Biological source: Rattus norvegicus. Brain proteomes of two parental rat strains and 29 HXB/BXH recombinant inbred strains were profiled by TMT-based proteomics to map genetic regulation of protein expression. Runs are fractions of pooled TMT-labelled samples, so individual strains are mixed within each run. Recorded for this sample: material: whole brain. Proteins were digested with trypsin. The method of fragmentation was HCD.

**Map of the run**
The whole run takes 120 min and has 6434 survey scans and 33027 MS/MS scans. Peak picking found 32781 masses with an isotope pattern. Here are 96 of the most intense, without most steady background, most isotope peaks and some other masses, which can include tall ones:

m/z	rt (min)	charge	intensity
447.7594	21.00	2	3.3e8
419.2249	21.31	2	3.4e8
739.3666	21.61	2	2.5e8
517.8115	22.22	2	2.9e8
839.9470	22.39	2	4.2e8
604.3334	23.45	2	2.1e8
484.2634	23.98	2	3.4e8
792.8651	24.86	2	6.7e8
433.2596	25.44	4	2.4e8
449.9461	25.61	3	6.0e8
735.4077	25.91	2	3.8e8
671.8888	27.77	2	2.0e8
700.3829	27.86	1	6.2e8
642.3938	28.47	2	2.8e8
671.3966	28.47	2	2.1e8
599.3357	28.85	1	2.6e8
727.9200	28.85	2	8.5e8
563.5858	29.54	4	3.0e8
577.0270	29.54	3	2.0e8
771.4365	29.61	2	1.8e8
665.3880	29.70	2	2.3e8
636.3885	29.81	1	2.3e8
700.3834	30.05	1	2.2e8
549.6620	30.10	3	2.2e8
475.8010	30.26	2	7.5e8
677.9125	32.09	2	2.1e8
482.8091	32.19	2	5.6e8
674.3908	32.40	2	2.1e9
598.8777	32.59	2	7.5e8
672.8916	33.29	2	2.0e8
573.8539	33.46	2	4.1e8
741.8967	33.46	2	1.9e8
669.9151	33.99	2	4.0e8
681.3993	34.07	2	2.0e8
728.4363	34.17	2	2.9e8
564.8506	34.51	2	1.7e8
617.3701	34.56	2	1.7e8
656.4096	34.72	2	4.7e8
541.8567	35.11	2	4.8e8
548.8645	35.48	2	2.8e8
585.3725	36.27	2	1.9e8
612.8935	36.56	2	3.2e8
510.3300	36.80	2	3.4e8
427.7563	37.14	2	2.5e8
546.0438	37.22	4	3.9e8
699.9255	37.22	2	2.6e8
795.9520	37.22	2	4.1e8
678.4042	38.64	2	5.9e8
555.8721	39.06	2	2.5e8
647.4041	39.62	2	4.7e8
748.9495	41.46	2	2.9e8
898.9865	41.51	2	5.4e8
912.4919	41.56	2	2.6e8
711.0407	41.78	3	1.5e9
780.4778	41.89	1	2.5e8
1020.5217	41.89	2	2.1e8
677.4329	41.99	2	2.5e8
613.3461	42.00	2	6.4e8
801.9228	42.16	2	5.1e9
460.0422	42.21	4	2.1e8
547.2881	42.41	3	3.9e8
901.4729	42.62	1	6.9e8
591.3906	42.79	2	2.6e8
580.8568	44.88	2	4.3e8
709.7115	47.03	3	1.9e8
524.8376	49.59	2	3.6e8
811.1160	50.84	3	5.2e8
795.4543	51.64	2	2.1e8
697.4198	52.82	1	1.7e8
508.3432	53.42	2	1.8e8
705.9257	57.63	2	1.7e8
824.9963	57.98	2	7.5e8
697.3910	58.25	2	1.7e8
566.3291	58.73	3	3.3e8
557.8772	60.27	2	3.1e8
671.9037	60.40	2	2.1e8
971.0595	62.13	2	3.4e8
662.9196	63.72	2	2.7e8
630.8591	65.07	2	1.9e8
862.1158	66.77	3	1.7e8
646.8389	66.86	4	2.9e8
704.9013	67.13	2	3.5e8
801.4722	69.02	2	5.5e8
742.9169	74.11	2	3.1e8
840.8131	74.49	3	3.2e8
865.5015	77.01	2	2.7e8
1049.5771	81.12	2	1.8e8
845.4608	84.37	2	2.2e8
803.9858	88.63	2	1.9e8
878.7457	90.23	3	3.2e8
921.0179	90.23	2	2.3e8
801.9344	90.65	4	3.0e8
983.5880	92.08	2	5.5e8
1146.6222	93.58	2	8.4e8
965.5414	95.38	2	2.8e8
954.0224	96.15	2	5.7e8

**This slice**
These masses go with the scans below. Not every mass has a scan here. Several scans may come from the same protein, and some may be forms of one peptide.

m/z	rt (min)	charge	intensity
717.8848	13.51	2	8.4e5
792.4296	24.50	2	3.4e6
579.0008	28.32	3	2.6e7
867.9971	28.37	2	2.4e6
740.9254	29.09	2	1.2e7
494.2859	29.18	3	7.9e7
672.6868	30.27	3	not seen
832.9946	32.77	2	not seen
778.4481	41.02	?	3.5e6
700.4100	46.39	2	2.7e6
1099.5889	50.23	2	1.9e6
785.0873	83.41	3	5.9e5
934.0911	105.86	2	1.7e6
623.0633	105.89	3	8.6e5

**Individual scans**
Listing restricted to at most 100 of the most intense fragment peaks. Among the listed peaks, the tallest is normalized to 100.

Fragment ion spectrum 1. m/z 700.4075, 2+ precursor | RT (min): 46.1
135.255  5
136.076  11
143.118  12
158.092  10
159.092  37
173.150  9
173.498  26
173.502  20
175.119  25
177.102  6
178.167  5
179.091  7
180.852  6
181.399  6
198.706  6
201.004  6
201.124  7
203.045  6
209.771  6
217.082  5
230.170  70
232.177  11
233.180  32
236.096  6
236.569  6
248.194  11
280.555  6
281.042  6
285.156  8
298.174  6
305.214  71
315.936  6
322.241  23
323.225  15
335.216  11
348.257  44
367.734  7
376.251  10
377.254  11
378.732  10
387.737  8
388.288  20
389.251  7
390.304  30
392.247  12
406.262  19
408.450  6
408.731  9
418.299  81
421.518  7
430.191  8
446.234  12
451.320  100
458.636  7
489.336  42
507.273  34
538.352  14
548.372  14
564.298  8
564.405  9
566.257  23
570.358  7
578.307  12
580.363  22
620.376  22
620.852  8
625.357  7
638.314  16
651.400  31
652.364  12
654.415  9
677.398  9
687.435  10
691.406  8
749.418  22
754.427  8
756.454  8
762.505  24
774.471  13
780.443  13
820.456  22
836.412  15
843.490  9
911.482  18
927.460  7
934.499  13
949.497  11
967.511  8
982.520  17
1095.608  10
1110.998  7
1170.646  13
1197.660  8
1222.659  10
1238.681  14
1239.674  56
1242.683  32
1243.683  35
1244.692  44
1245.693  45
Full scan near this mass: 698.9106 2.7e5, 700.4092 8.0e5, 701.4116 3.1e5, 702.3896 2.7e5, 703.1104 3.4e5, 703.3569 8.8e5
Matches:
* [TMTpro]-LAMEAEK[TMTpro] - firm, 99%
Protein: Voltage-dependent calcium channel subunit alpha-2/delta-1 (Cacna2d1, P54290)
Peak assignments: {"y1": 451.32, "y2": 580.36, "y3": 651.40, "y4": 780.44, "y5": 911.48, "y6": 982.52, "b1": 418.30, "b2": 489.34, "b3": 620.38, "b4": 749.42, "b5": 820.46, "b6": 949.50, "a1": 390.30, "precursor-H2O 2+": 691.41, "tag ion": 305.21}

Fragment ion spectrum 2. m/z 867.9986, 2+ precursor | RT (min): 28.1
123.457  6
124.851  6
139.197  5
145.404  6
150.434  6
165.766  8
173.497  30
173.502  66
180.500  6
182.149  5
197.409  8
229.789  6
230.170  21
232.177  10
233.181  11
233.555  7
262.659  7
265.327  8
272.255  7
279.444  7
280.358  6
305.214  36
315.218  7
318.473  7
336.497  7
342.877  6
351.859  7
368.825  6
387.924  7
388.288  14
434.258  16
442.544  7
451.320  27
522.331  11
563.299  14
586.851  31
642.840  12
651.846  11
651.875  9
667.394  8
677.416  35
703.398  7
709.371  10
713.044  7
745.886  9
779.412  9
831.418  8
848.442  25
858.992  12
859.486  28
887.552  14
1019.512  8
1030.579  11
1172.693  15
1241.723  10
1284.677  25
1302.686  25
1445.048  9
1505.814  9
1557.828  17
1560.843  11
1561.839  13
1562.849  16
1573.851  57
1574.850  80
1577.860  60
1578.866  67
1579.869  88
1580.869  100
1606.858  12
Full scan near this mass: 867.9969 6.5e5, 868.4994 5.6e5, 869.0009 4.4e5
Matches:
* [TMTpro]-EEERPLPEK[TMTpro] - firm, 98%
Protein: Potassium voltage-gated channel subfamily A member 1 (Kcna1, P10499)
Peak assignments: {"y1": 451.32, "y3": 677.42, "y5": 887.55, "y6 2+": 522.33, "y7": 1172.69, "y7 2+": 586.85, "b1": 434.26, "b2": 563.30, "b4": 848.44, "b8": 1284.68, "b8 2+": 642.84, "b4-NH3": 831.42, "precursor-H2O 2+": 858.99, "precursor-NH3 2+": 859.49, "tag ion": 305.21}

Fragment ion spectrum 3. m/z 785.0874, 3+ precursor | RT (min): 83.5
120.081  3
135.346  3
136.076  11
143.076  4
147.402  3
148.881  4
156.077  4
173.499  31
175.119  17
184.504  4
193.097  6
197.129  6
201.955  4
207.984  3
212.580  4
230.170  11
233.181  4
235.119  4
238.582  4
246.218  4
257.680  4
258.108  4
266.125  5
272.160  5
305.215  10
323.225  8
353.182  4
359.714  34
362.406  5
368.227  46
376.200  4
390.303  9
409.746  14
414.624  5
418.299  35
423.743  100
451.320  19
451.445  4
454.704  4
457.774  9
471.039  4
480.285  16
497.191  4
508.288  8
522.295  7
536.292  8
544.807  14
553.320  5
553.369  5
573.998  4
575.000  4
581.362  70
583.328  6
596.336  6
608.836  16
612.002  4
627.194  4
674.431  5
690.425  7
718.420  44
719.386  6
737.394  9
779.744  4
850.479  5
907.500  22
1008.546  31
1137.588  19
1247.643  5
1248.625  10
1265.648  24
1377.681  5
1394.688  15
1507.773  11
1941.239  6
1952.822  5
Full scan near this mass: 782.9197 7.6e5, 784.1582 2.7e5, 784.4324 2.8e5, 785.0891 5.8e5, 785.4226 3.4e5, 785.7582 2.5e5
Matches:
* [TMTpro]-LYHQLEQETGIQTGYLR - firm, 99%
Protein: Pyruvate dehydrogenase phosphatase regulatory subunit, mitochondrial (Pdpr, A0A8I5ZQQ3)
Peak assignments: {"y1": 175.12, "y4": 508.29, "y6": 737.39, "y7": 850.48, "y8": 907.50, "y9": 1008.55, "y10": 1137.59, "y11": 1265.65, "y12": 1394.69, "y13": 1507.77, "b1": 418.30, "b2": 581.36, "b3": 718.42, "b3 2+": 359.71, "b4 2+": 423.74, "b5 2+": 480.29, "b6 2+": 544.81, "b7 2+": 608.84, "y6-H2O": 719.39, "y11-H2O": 1247.64, "y11-NH3": 1248.63, "b6-NH3 2+": 536.29, "a1": 390.30, "a2": 553.37, "a3": 690.43, "int EQ": 258.11, "int HQ": 266.13, "int TGI": 272.16, "imm(Y)": 136.08, "tag ion": 305.22}

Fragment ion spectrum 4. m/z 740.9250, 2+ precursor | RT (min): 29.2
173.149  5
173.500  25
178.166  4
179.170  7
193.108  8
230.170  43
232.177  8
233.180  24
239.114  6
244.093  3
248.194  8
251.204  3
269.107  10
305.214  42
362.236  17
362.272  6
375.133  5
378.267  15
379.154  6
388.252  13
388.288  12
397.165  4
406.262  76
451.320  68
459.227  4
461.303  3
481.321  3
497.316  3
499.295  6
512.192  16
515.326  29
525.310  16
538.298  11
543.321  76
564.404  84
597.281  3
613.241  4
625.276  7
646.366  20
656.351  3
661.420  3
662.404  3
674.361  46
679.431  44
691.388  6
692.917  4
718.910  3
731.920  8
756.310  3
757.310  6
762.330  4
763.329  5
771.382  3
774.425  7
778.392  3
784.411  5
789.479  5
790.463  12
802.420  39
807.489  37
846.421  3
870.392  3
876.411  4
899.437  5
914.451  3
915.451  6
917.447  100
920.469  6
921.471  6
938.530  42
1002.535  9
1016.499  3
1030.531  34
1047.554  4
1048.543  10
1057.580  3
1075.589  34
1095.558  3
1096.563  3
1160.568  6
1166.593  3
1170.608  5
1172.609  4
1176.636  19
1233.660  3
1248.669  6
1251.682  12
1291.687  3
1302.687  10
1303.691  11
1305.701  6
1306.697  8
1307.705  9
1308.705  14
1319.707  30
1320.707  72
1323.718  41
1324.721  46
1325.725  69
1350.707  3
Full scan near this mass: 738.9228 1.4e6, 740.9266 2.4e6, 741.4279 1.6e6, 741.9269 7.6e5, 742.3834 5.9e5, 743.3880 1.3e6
Matches:
* [TMTpro]-THMQDLK[TMTpro] - firm, 99%
Protein: Septin-4 (Septin4, A0A096MJN4) (or a close relative)
Peak assignments: {"y1": 451.32, "y2": 564.40, "y3": 679.43, "y4": 807.49, "y5": 938.53, "y6": 1075.59, "y6 2+": 538.30, "b1": 406.26, "b2": 543.32, "b3": 674.36, "b4": 802.42, "b5": 917.45, "b5 2+": 459.23, "b6": 1030.53, "y3-H2O": 661.42, "y3-NH3": 662.40, "y4-H2O": 789.48, "y4-NH3": 790.46, "y6-H2O": 1057.58, "b2-H2O": 525.31, "b3-H2O": 656.35, "b4-H2O": 784.41, "b5-H2O": 899.44, "a1": 378.27, "a2": 515.33, "a3": 646.37, "a4": 774.43, "a6": 1002.54, "precursor-H2O 2+": 731.92, "int QD": 244.09, "int HM": 269.11, "int MQD": 375.13, "int HMQ": 397.17, "int HMQD": 512.19, "tag ion": 305.21}

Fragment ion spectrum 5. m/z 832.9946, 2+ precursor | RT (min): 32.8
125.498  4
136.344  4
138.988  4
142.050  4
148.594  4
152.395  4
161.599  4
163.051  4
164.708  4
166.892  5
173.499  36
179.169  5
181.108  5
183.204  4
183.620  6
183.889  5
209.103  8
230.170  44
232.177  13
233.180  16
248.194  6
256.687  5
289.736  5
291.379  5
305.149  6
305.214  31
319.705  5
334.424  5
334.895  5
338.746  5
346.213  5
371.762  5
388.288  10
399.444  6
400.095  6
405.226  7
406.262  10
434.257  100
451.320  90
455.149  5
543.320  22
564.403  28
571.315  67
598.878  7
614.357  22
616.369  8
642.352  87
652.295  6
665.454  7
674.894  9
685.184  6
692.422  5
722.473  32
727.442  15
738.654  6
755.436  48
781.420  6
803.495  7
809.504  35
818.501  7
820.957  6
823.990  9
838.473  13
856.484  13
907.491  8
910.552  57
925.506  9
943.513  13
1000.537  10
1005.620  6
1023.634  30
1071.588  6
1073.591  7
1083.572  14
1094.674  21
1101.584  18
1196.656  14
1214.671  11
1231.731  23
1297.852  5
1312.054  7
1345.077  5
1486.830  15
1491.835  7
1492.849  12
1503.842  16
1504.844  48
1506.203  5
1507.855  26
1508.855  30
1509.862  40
Matches:
* [TMTpro]-EHALTSGTIK[TMTpro] - firm, 99%
Protein: Elongin-C (Eloc, P83941)
Peak assignments: {"y1": 451.32, "y2": 564.40, "y3": 665.45, "y4": 722.47, "y5": 809.50, "y6": 910.55, "y7": 1023.63, "y8": 1094.67, "y9": 1231.73, "y9 2+": 616.37, "b1": 434.26, "b2": 571.32, "b3": 642.35, "b4": 755.44, "b5": 856.48, "b6": 943.51, "b7": 1000.54, "b8": 1101.58, "b9": 1214.67, "y7-H2O": 1005.62, "b5-H2O": 838.47, "b6-H2O": 925.51, "b8-H2O": 1083.57, "b9-H2O": 1196.66, "a1": 406.26, "a2": 543.32, "a3": 614.36, "a4": 727.44, "a8": 1073.59, "precursor-H2O 2+": 823.99, "int HA-CO": 181.11, "int HA": 209.10, "tag ion": 305.21}

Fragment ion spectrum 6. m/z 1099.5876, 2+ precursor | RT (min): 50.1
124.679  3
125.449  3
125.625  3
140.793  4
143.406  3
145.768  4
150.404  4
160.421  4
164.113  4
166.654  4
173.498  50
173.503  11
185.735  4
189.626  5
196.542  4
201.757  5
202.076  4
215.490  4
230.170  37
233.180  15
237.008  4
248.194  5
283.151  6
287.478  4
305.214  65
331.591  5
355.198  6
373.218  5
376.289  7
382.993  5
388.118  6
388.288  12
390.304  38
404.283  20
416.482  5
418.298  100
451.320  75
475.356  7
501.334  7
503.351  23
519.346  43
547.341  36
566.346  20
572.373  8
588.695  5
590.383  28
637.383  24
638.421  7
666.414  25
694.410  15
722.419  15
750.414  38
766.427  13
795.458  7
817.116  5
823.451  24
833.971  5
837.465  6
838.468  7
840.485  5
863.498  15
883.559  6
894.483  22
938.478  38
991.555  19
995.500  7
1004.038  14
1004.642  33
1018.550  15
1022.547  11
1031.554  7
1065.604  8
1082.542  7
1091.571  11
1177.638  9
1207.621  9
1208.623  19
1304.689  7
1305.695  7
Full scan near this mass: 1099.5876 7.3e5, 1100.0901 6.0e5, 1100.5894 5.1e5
Matches:
* [TMTpro]-LTAC[Carbamidomethyl]LQGQQGAEADK[TMTpro] - firm, 99%
Protein: Rho GTPase-activating protein 44 (Arhgap44, F1LQX4)
Peak assignments: {"y1": 451.32, "y2": 566.35, "y3": 637.38, "y4": 766.43, "y5": 837.47, "y6": 894.48, "y7": 1022.55, "y9": 1207.62, "b1": 418.30, "b2": 519.35, "b3": 590.38, "b4": 750.41, "b5": 863.50, "b6": 991.56, "b9": 1304.69, "b2-H2O": 501.33, "b3-H2O": 572.37, "b7-NH3": 1031.55, "a1": 390.30, "a4": 722.42, "tag ion": 305.21, "b9 M+1": 1305.70}

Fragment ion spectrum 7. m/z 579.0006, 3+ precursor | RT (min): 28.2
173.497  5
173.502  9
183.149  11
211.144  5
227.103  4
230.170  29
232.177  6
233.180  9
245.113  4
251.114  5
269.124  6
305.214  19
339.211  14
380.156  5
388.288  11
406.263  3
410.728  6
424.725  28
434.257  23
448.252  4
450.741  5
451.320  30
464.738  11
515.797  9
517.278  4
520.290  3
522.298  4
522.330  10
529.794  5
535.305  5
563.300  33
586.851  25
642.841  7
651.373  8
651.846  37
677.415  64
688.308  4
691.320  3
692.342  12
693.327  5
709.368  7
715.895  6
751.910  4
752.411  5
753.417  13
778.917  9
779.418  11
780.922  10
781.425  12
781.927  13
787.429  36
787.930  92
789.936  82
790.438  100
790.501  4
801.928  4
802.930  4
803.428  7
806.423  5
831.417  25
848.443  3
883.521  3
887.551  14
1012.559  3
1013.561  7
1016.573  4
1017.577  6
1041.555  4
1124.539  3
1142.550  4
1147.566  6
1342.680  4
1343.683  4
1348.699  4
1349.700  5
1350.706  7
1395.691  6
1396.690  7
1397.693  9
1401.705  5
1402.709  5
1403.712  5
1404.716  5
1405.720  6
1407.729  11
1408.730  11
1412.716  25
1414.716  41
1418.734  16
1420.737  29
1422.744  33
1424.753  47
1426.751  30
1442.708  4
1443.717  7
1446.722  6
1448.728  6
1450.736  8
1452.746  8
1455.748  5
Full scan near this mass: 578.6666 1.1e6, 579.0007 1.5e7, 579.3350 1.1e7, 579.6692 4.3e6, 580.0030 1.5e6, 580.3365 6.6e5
Same neutral mass as scan 2, in a different charge state and at about the same time. Recurring here: that scan's b2, b4, b8 2+, y1, y3, y5, y6 2+ and y7 2+.
Matches:
* [TMTpro]-EEERPLPEK[TMTpro] - firm, 99%
Protein: Potassium voltage-gated channel subfamily A member 1 (Kcna1, P10499)
Peak assignments: {"y1": 451.32, "y3": 677.42, "y3 2+": 339.21, "y4": 790.50, "y5": 887.55, "y6 2+": 522.33, "y7 2+": 586.85, "y8 2+": 651.37, "b1": 434.26, "b2": 563.30, "b3": 692.34, "b4": 848.44, "b4 2+": 424.73, "b6 2+": 529.79, "b8 2+": 642.84, "b4-NH3": 831.42, "b5-NH3 2+": 464.74, "b6-NH3": 1041.56, "a1": 406.26, "a2": 535.31, "tag ion": 305.21}

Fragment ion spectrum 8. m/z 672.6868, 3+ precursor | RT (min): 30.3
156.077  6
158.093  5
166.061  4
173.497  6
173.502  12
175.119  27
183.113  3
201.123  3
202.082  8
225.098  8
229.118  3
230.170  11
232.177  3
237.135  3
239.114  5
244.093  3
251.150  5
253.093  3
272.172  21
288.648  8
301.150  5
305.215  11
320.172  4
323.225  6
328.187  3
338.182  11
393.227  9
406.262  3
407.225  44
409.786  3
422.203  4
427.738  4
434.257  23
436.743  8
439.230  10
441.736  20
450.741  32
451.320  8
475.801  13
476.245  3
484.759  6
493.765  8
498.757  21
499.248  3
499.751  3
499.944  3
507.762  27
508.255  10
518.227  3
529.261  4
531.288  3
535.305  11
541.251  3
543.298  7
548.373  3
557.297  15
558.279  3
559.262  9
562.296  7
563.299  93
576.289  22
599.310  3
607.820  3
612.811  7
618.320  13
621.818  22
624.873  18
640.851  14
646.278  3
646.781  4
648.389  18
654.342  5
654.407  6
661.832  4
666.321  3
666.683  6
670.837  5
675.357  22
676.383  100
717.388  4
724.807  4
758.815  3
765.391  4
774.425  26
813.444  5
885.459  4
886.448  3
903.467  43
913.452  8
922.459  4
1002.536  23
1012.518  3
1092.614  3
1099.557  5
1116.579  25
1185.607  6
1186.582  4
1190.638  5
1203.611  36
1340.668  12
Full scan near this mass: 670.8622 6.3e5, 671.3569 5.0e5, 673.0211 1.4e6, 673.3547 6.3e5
Matches:
* [TMTpro]-EEIHSNVEVVHTYR - firm, 99%
Protein: Protein NDRG1 (Ndrg1, Q6JE36)
Peak assignments: {"y1": 175.12, "y2": 338.18, "y3": 439.23, "y4": 576.29, "y4 2+": 288.65, "y5": 675.36, "y6": 774.43, "y7": 903.47, "y8": 1002.54, "y9": 1116.58, "y10": 1203.61, "y11": 1340.67, "y11 2+": 670.84, "b1": 434.26, "b2": 563.30, "b3": 676.38, "b4": 813.44, "b4 2+": 407.23, "b5 2+": 450.74, "b6 2+": 507.76, "b7 2+": 557.30, "b8 2+": 621.82, "y1-NH3": 158.09, "y2-H2O": 320.17, "y3-NH3": 422.20, "y4-H2O": 558.28, "y4-NH3": 559.26, "y7-H2O": 885.46, "y7-NH3": 886.45, "y9-NH3": 1099.56, "y10-H2O": 1185.61, "y10-NH3": 1186.58, "y11-H2O 2+": 661.83, "b5-H2O 2+": 441.74, "b6-H2O 2+": 498.76, "b6-NH3 2+": 499.25, "b8-H2O 2+": 612.81, "a1": 406.26, "a2": 535.31, "a3": 648.39, "precursor-H2O 3+": 666.68, "int VE-CO": 201.12, "int SN": 202.08, "int HS": 225.10, "int VE": 229.12, "int VH": 237.14, "int HT": 239.11, "int IH": 251.15, "int SNV": 301.15, "int VEV": 328.19, "tag ion": 305.22, "b6-NH3 2+ M+1": 499.75}

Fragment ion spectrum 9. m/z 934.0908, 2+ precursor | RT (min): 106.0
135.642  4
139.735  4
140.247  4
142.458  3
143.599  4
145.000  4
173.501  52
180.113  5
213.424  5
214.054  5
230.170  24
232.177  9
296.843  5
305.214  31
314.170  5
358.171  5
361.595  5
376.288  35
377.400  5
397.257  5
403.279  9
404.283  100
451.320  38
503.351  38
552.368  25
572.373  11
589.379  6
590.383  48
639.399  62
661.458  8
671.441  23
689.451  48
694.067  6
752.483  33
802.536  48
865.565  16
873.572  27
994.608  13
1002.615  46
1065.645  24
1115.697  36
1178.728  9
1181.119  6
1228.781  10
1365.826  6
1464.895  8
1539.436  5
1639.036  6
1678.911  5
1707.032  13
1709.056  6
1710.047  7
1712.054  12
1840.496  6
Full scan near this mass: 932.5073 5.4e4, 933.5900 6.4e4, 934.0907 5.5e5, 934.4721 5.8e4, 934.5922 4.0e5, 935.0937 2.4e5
Matches:
* [TMTpro]-VVSVIAELLSTK[TMTpro] - firm, 99%
Protein: Unconventional myosin-Id (Myo1d, Q63357)
Peak assignments: {"y1": 451.32, "y2": 552.37, "y3": 639.40, "y4": 752.48, "y5": 865.57, "y6": 994.61, "y7": 1065.65, "y8": 1178.73, "b1": 404.28, "b2": 503.35, "b3": 590.38, "b4": 689.45, "b5": 802.54, "b6": 873.57, "b7": 1002.62, "b8": 1115.70, "b9": 1228.78, "b3-H2O": 572.37, "b4-H2O": 671.44, "a1": 376.29, "a4": 661.46, "int IAE": 314.17, "tag ion": 305.21}

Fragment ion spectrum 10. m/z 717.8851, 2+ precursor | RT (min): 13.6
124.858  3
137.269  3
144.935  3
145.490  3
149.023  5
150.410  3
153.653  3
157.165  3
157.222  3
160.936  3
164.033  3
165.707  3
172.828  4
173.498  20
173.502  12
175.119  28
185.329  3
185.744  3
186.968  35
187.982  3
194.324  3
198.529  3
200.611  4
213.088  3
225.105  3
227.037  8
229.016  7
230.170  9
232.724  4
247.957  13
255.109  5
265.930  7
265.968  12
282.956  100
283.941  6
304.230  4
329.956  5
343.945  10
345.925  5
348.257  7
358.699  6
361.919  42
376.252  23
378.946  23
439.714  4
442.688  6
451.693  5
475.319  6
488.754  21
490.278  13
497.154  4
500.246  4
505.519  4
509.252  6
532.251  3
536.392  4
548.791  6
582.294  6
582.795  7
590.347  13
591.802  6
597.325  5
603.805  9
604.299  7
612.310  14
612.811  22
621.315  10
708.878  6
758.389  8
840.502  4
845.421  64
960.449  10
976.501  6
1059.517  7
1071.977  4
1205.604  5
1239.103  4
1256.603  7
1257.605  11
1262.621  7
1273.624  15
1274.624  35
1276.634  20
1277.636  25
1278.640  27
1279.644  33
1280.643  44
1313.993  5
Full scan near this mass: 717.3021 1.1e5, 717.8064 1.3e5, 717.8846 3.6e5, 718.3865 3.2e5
Matches:
* [TMTpro]-AVDSGGQGAAAAR - firm, 99%
Protein: Ubiquitin carboxyl-terminal hydrolase (Mindy2, A0ABK0M6W4)
Peak assignments: {"y1": 175.12, "y9": 758.39, "y10": 845.42, "y11": 960.45, "y12": 1059.52, "b1": 376.25, "b2": 475.32, "b3": 590.35, "b8": 976.50, "a1": 348.26, "precursor-H2O 2+": 708.88}

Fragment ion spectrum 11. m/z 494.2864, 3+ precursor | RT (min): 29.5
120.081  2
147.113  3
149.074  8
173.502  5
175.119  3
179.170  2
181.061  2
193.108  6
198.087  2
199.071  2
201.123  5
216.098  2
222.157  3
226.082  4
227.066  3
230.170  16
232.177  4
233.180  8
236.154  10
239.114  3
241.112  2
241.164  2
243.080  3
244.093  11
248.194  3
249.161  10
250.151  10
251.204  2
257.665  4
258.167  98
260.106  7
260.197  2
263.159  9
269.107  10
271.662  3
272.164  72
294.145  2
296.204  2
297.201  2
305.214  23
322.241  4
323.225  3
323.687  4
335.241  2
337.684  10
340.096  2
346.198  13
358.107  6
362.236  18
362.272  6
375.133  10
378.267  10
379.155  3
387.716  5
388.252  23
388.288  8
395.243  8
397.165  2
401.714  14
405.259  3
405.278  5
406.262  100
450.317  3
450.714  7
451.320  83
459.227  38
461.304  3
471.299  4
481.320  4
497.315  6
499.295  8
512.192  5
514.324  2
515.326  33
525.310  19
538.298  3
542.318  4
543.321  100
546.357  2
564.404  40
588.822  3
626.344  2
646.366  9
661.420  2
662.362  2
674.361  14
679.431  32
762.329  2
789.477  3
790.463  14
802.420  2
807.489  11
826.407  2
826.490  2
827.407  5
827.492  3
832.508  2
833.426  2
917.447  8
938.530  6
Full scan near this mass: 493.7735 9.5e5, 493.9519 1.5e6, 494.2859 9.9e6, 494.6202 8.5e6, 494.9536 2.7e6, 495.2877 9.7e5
The same neutral mass as scan 4, at another charge and at about the same time. Recurring here: that scan's b5, b5 2+, y1, y2, y3, y4, y5 and y6 2+.
Matches:
* [TMTpro]-THMQDLK[TMTpro] - firm, 99%
Protein: Septin-4 (Septin4, A0A096MJN4) (or a close relative)
Peak assignments: {"y1": 451.32, "y2": 564.40, "y3": 679.43, "y4": 807.49, "y5": 938.53, "y6 2+": 538.30, "b1": 406.26, "b2": 543.32, "b2 2+": 272.16, "b3": 674.36, "b3 2+": 337.68, "b4": 802.42, "b4 2+": 401.71, "b5": 917.45, "b5 2+": 459.23, "y3-H2O": 661.42, "y4-H2O": 789.48, "y4-NH3": 790.46, "y4-H2O 2+": 395.24, "b2-H2O": 525.31, "b2-H2O 2+": 263.16, "b5-NH3 2+": 450.71, "a1": 378.27, "a2": 515.33, "a3": 646.37, "int QD-CO": 216.10, "int HM-CO": 241.11, "int QD": 244.09, "int MQ": 260.11, "int HM": 269.11, "int MQD": 375.13, "int HMQ": 397.17, "int HMQD": 512.19, "tag ion": 305.21}

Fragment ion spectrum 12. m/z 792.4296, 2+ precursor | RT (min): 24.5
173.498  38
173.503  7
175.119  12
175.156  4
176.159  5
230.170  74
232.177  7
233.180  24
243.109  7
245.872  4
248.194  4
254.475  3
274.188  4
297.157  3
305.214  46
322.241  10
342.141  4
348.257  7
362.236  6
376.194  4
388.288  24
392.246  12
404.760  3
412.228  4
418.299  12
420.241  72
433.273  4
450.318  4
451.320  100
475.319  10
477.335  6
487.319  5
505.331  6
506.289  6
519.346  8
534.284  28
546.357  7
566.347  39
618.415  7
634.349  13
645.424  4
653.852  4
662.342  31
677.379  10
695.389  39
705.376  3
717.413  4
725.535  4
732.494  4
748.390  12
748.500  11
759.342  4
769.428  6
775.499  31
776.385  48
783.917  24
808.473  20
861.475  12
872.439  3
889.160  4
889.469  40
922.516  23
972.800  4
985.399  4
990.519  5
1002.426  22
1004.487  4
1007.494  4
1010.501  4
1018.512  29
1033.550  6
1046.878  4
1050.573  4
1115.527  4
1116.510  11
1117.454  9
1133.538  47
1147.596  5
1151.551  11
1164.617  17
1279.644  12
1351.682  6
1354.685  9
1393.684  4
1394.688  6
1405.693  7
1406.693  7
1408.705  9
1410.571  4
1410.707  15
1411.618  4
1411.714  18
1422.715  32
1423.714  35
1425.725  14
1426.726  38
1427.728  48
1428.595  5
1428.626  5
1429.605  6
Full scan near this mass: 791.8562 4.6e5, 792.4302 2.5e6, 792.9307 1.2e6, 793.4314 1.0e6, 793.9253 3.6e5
Matches:
* [TMTpro]-DNQNLEDK[TMTpro] - firm, 99%
Protein: Homer protein homolog 2 (Homer2, O88801)
Peak assignments: {"y1": 451.32, "y2": 566.35, "y3": 695.39, "y4": 808.47, "y5": 922.52, "y6": 1050.57, "y7": 1164.62, "b1": 420.24, "b2": 534.28, "b3": 662.34, "b4": 776.39, "b5": 889.47, "b6": 1018.51, "b7": 1133.54, "y3-H2O": 677.38, "y6-NH3": 1033.55, "y7-NH3": 1147.60, "b5-NH3": 872.44, "b7-H2O": 1115.53, "b7-NH3": 1116.51, "a1": 392.25, "a2": 506.29, "a3": 634.35, "a4": 748.39, "a5": 861.48, "a6": 990.52, "precursor-NH3 2+": 783.92, "int NQ": 243.11, "tag ion": 305.21}

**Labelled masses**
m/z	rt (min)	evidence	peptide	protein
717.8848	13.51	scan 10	[TMTpro]-AVDSGGQGAAAAR	Mindy2
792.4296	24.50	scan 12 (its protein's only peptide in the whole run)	[TMTpro]-DNQNLEDK[TMTpro]	Homer2 (rests on one peptide)
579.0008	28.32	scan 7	[TMTpro]-EEERPLPEK[TMTpro]	Kcna1
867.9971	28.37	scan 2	[TMTpro]-EEERPLPEK[TMTpro]	Kcna1
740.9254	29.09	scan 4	[TMTpro]-THMQDLK[TMTpro]	Septin4 (or a close relative)
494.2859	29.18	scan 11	[TMTpro]-THMQDLK[TMTpro]	Septin4 (or a close relative)
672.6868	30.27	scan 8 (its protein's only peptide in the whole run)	[TMTpro]-EEIHSNVEVVHTYR	Ndrg1 (rests on one peptide)
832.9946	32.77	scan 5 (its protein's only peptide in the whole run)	[TMTpro]-EHALTSGTIK[TMTpro]	Eloc (rests on one peptide)
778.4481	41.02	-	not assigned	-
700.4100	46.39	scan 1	[TMTpro]-LAMEAEK[TMTpro]	Cacna2d1
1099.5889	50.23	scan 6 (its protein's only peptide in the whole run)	[TMTpro]-LTAC[Carbamidomethyl]LQGQQGAEADK[TMTpro]	Arhgap44 (rests on one peptide)
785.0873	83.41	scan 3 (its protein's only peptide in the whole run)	[TMTpro]-LYHQLEQETGIQTGYLR	Pdpr (rests on one peptide)
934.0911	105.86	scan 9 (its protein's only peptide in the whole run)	[TMTpro]-VVSVIAELLSTK[TMTpro]	Myo1d (rests on one peptide)
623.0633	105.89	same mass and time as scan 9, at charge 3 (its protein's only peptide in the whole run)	[TMTpro]-VVSVIAELLSTK[TMTpro]	Myo1d (rests on one peptide)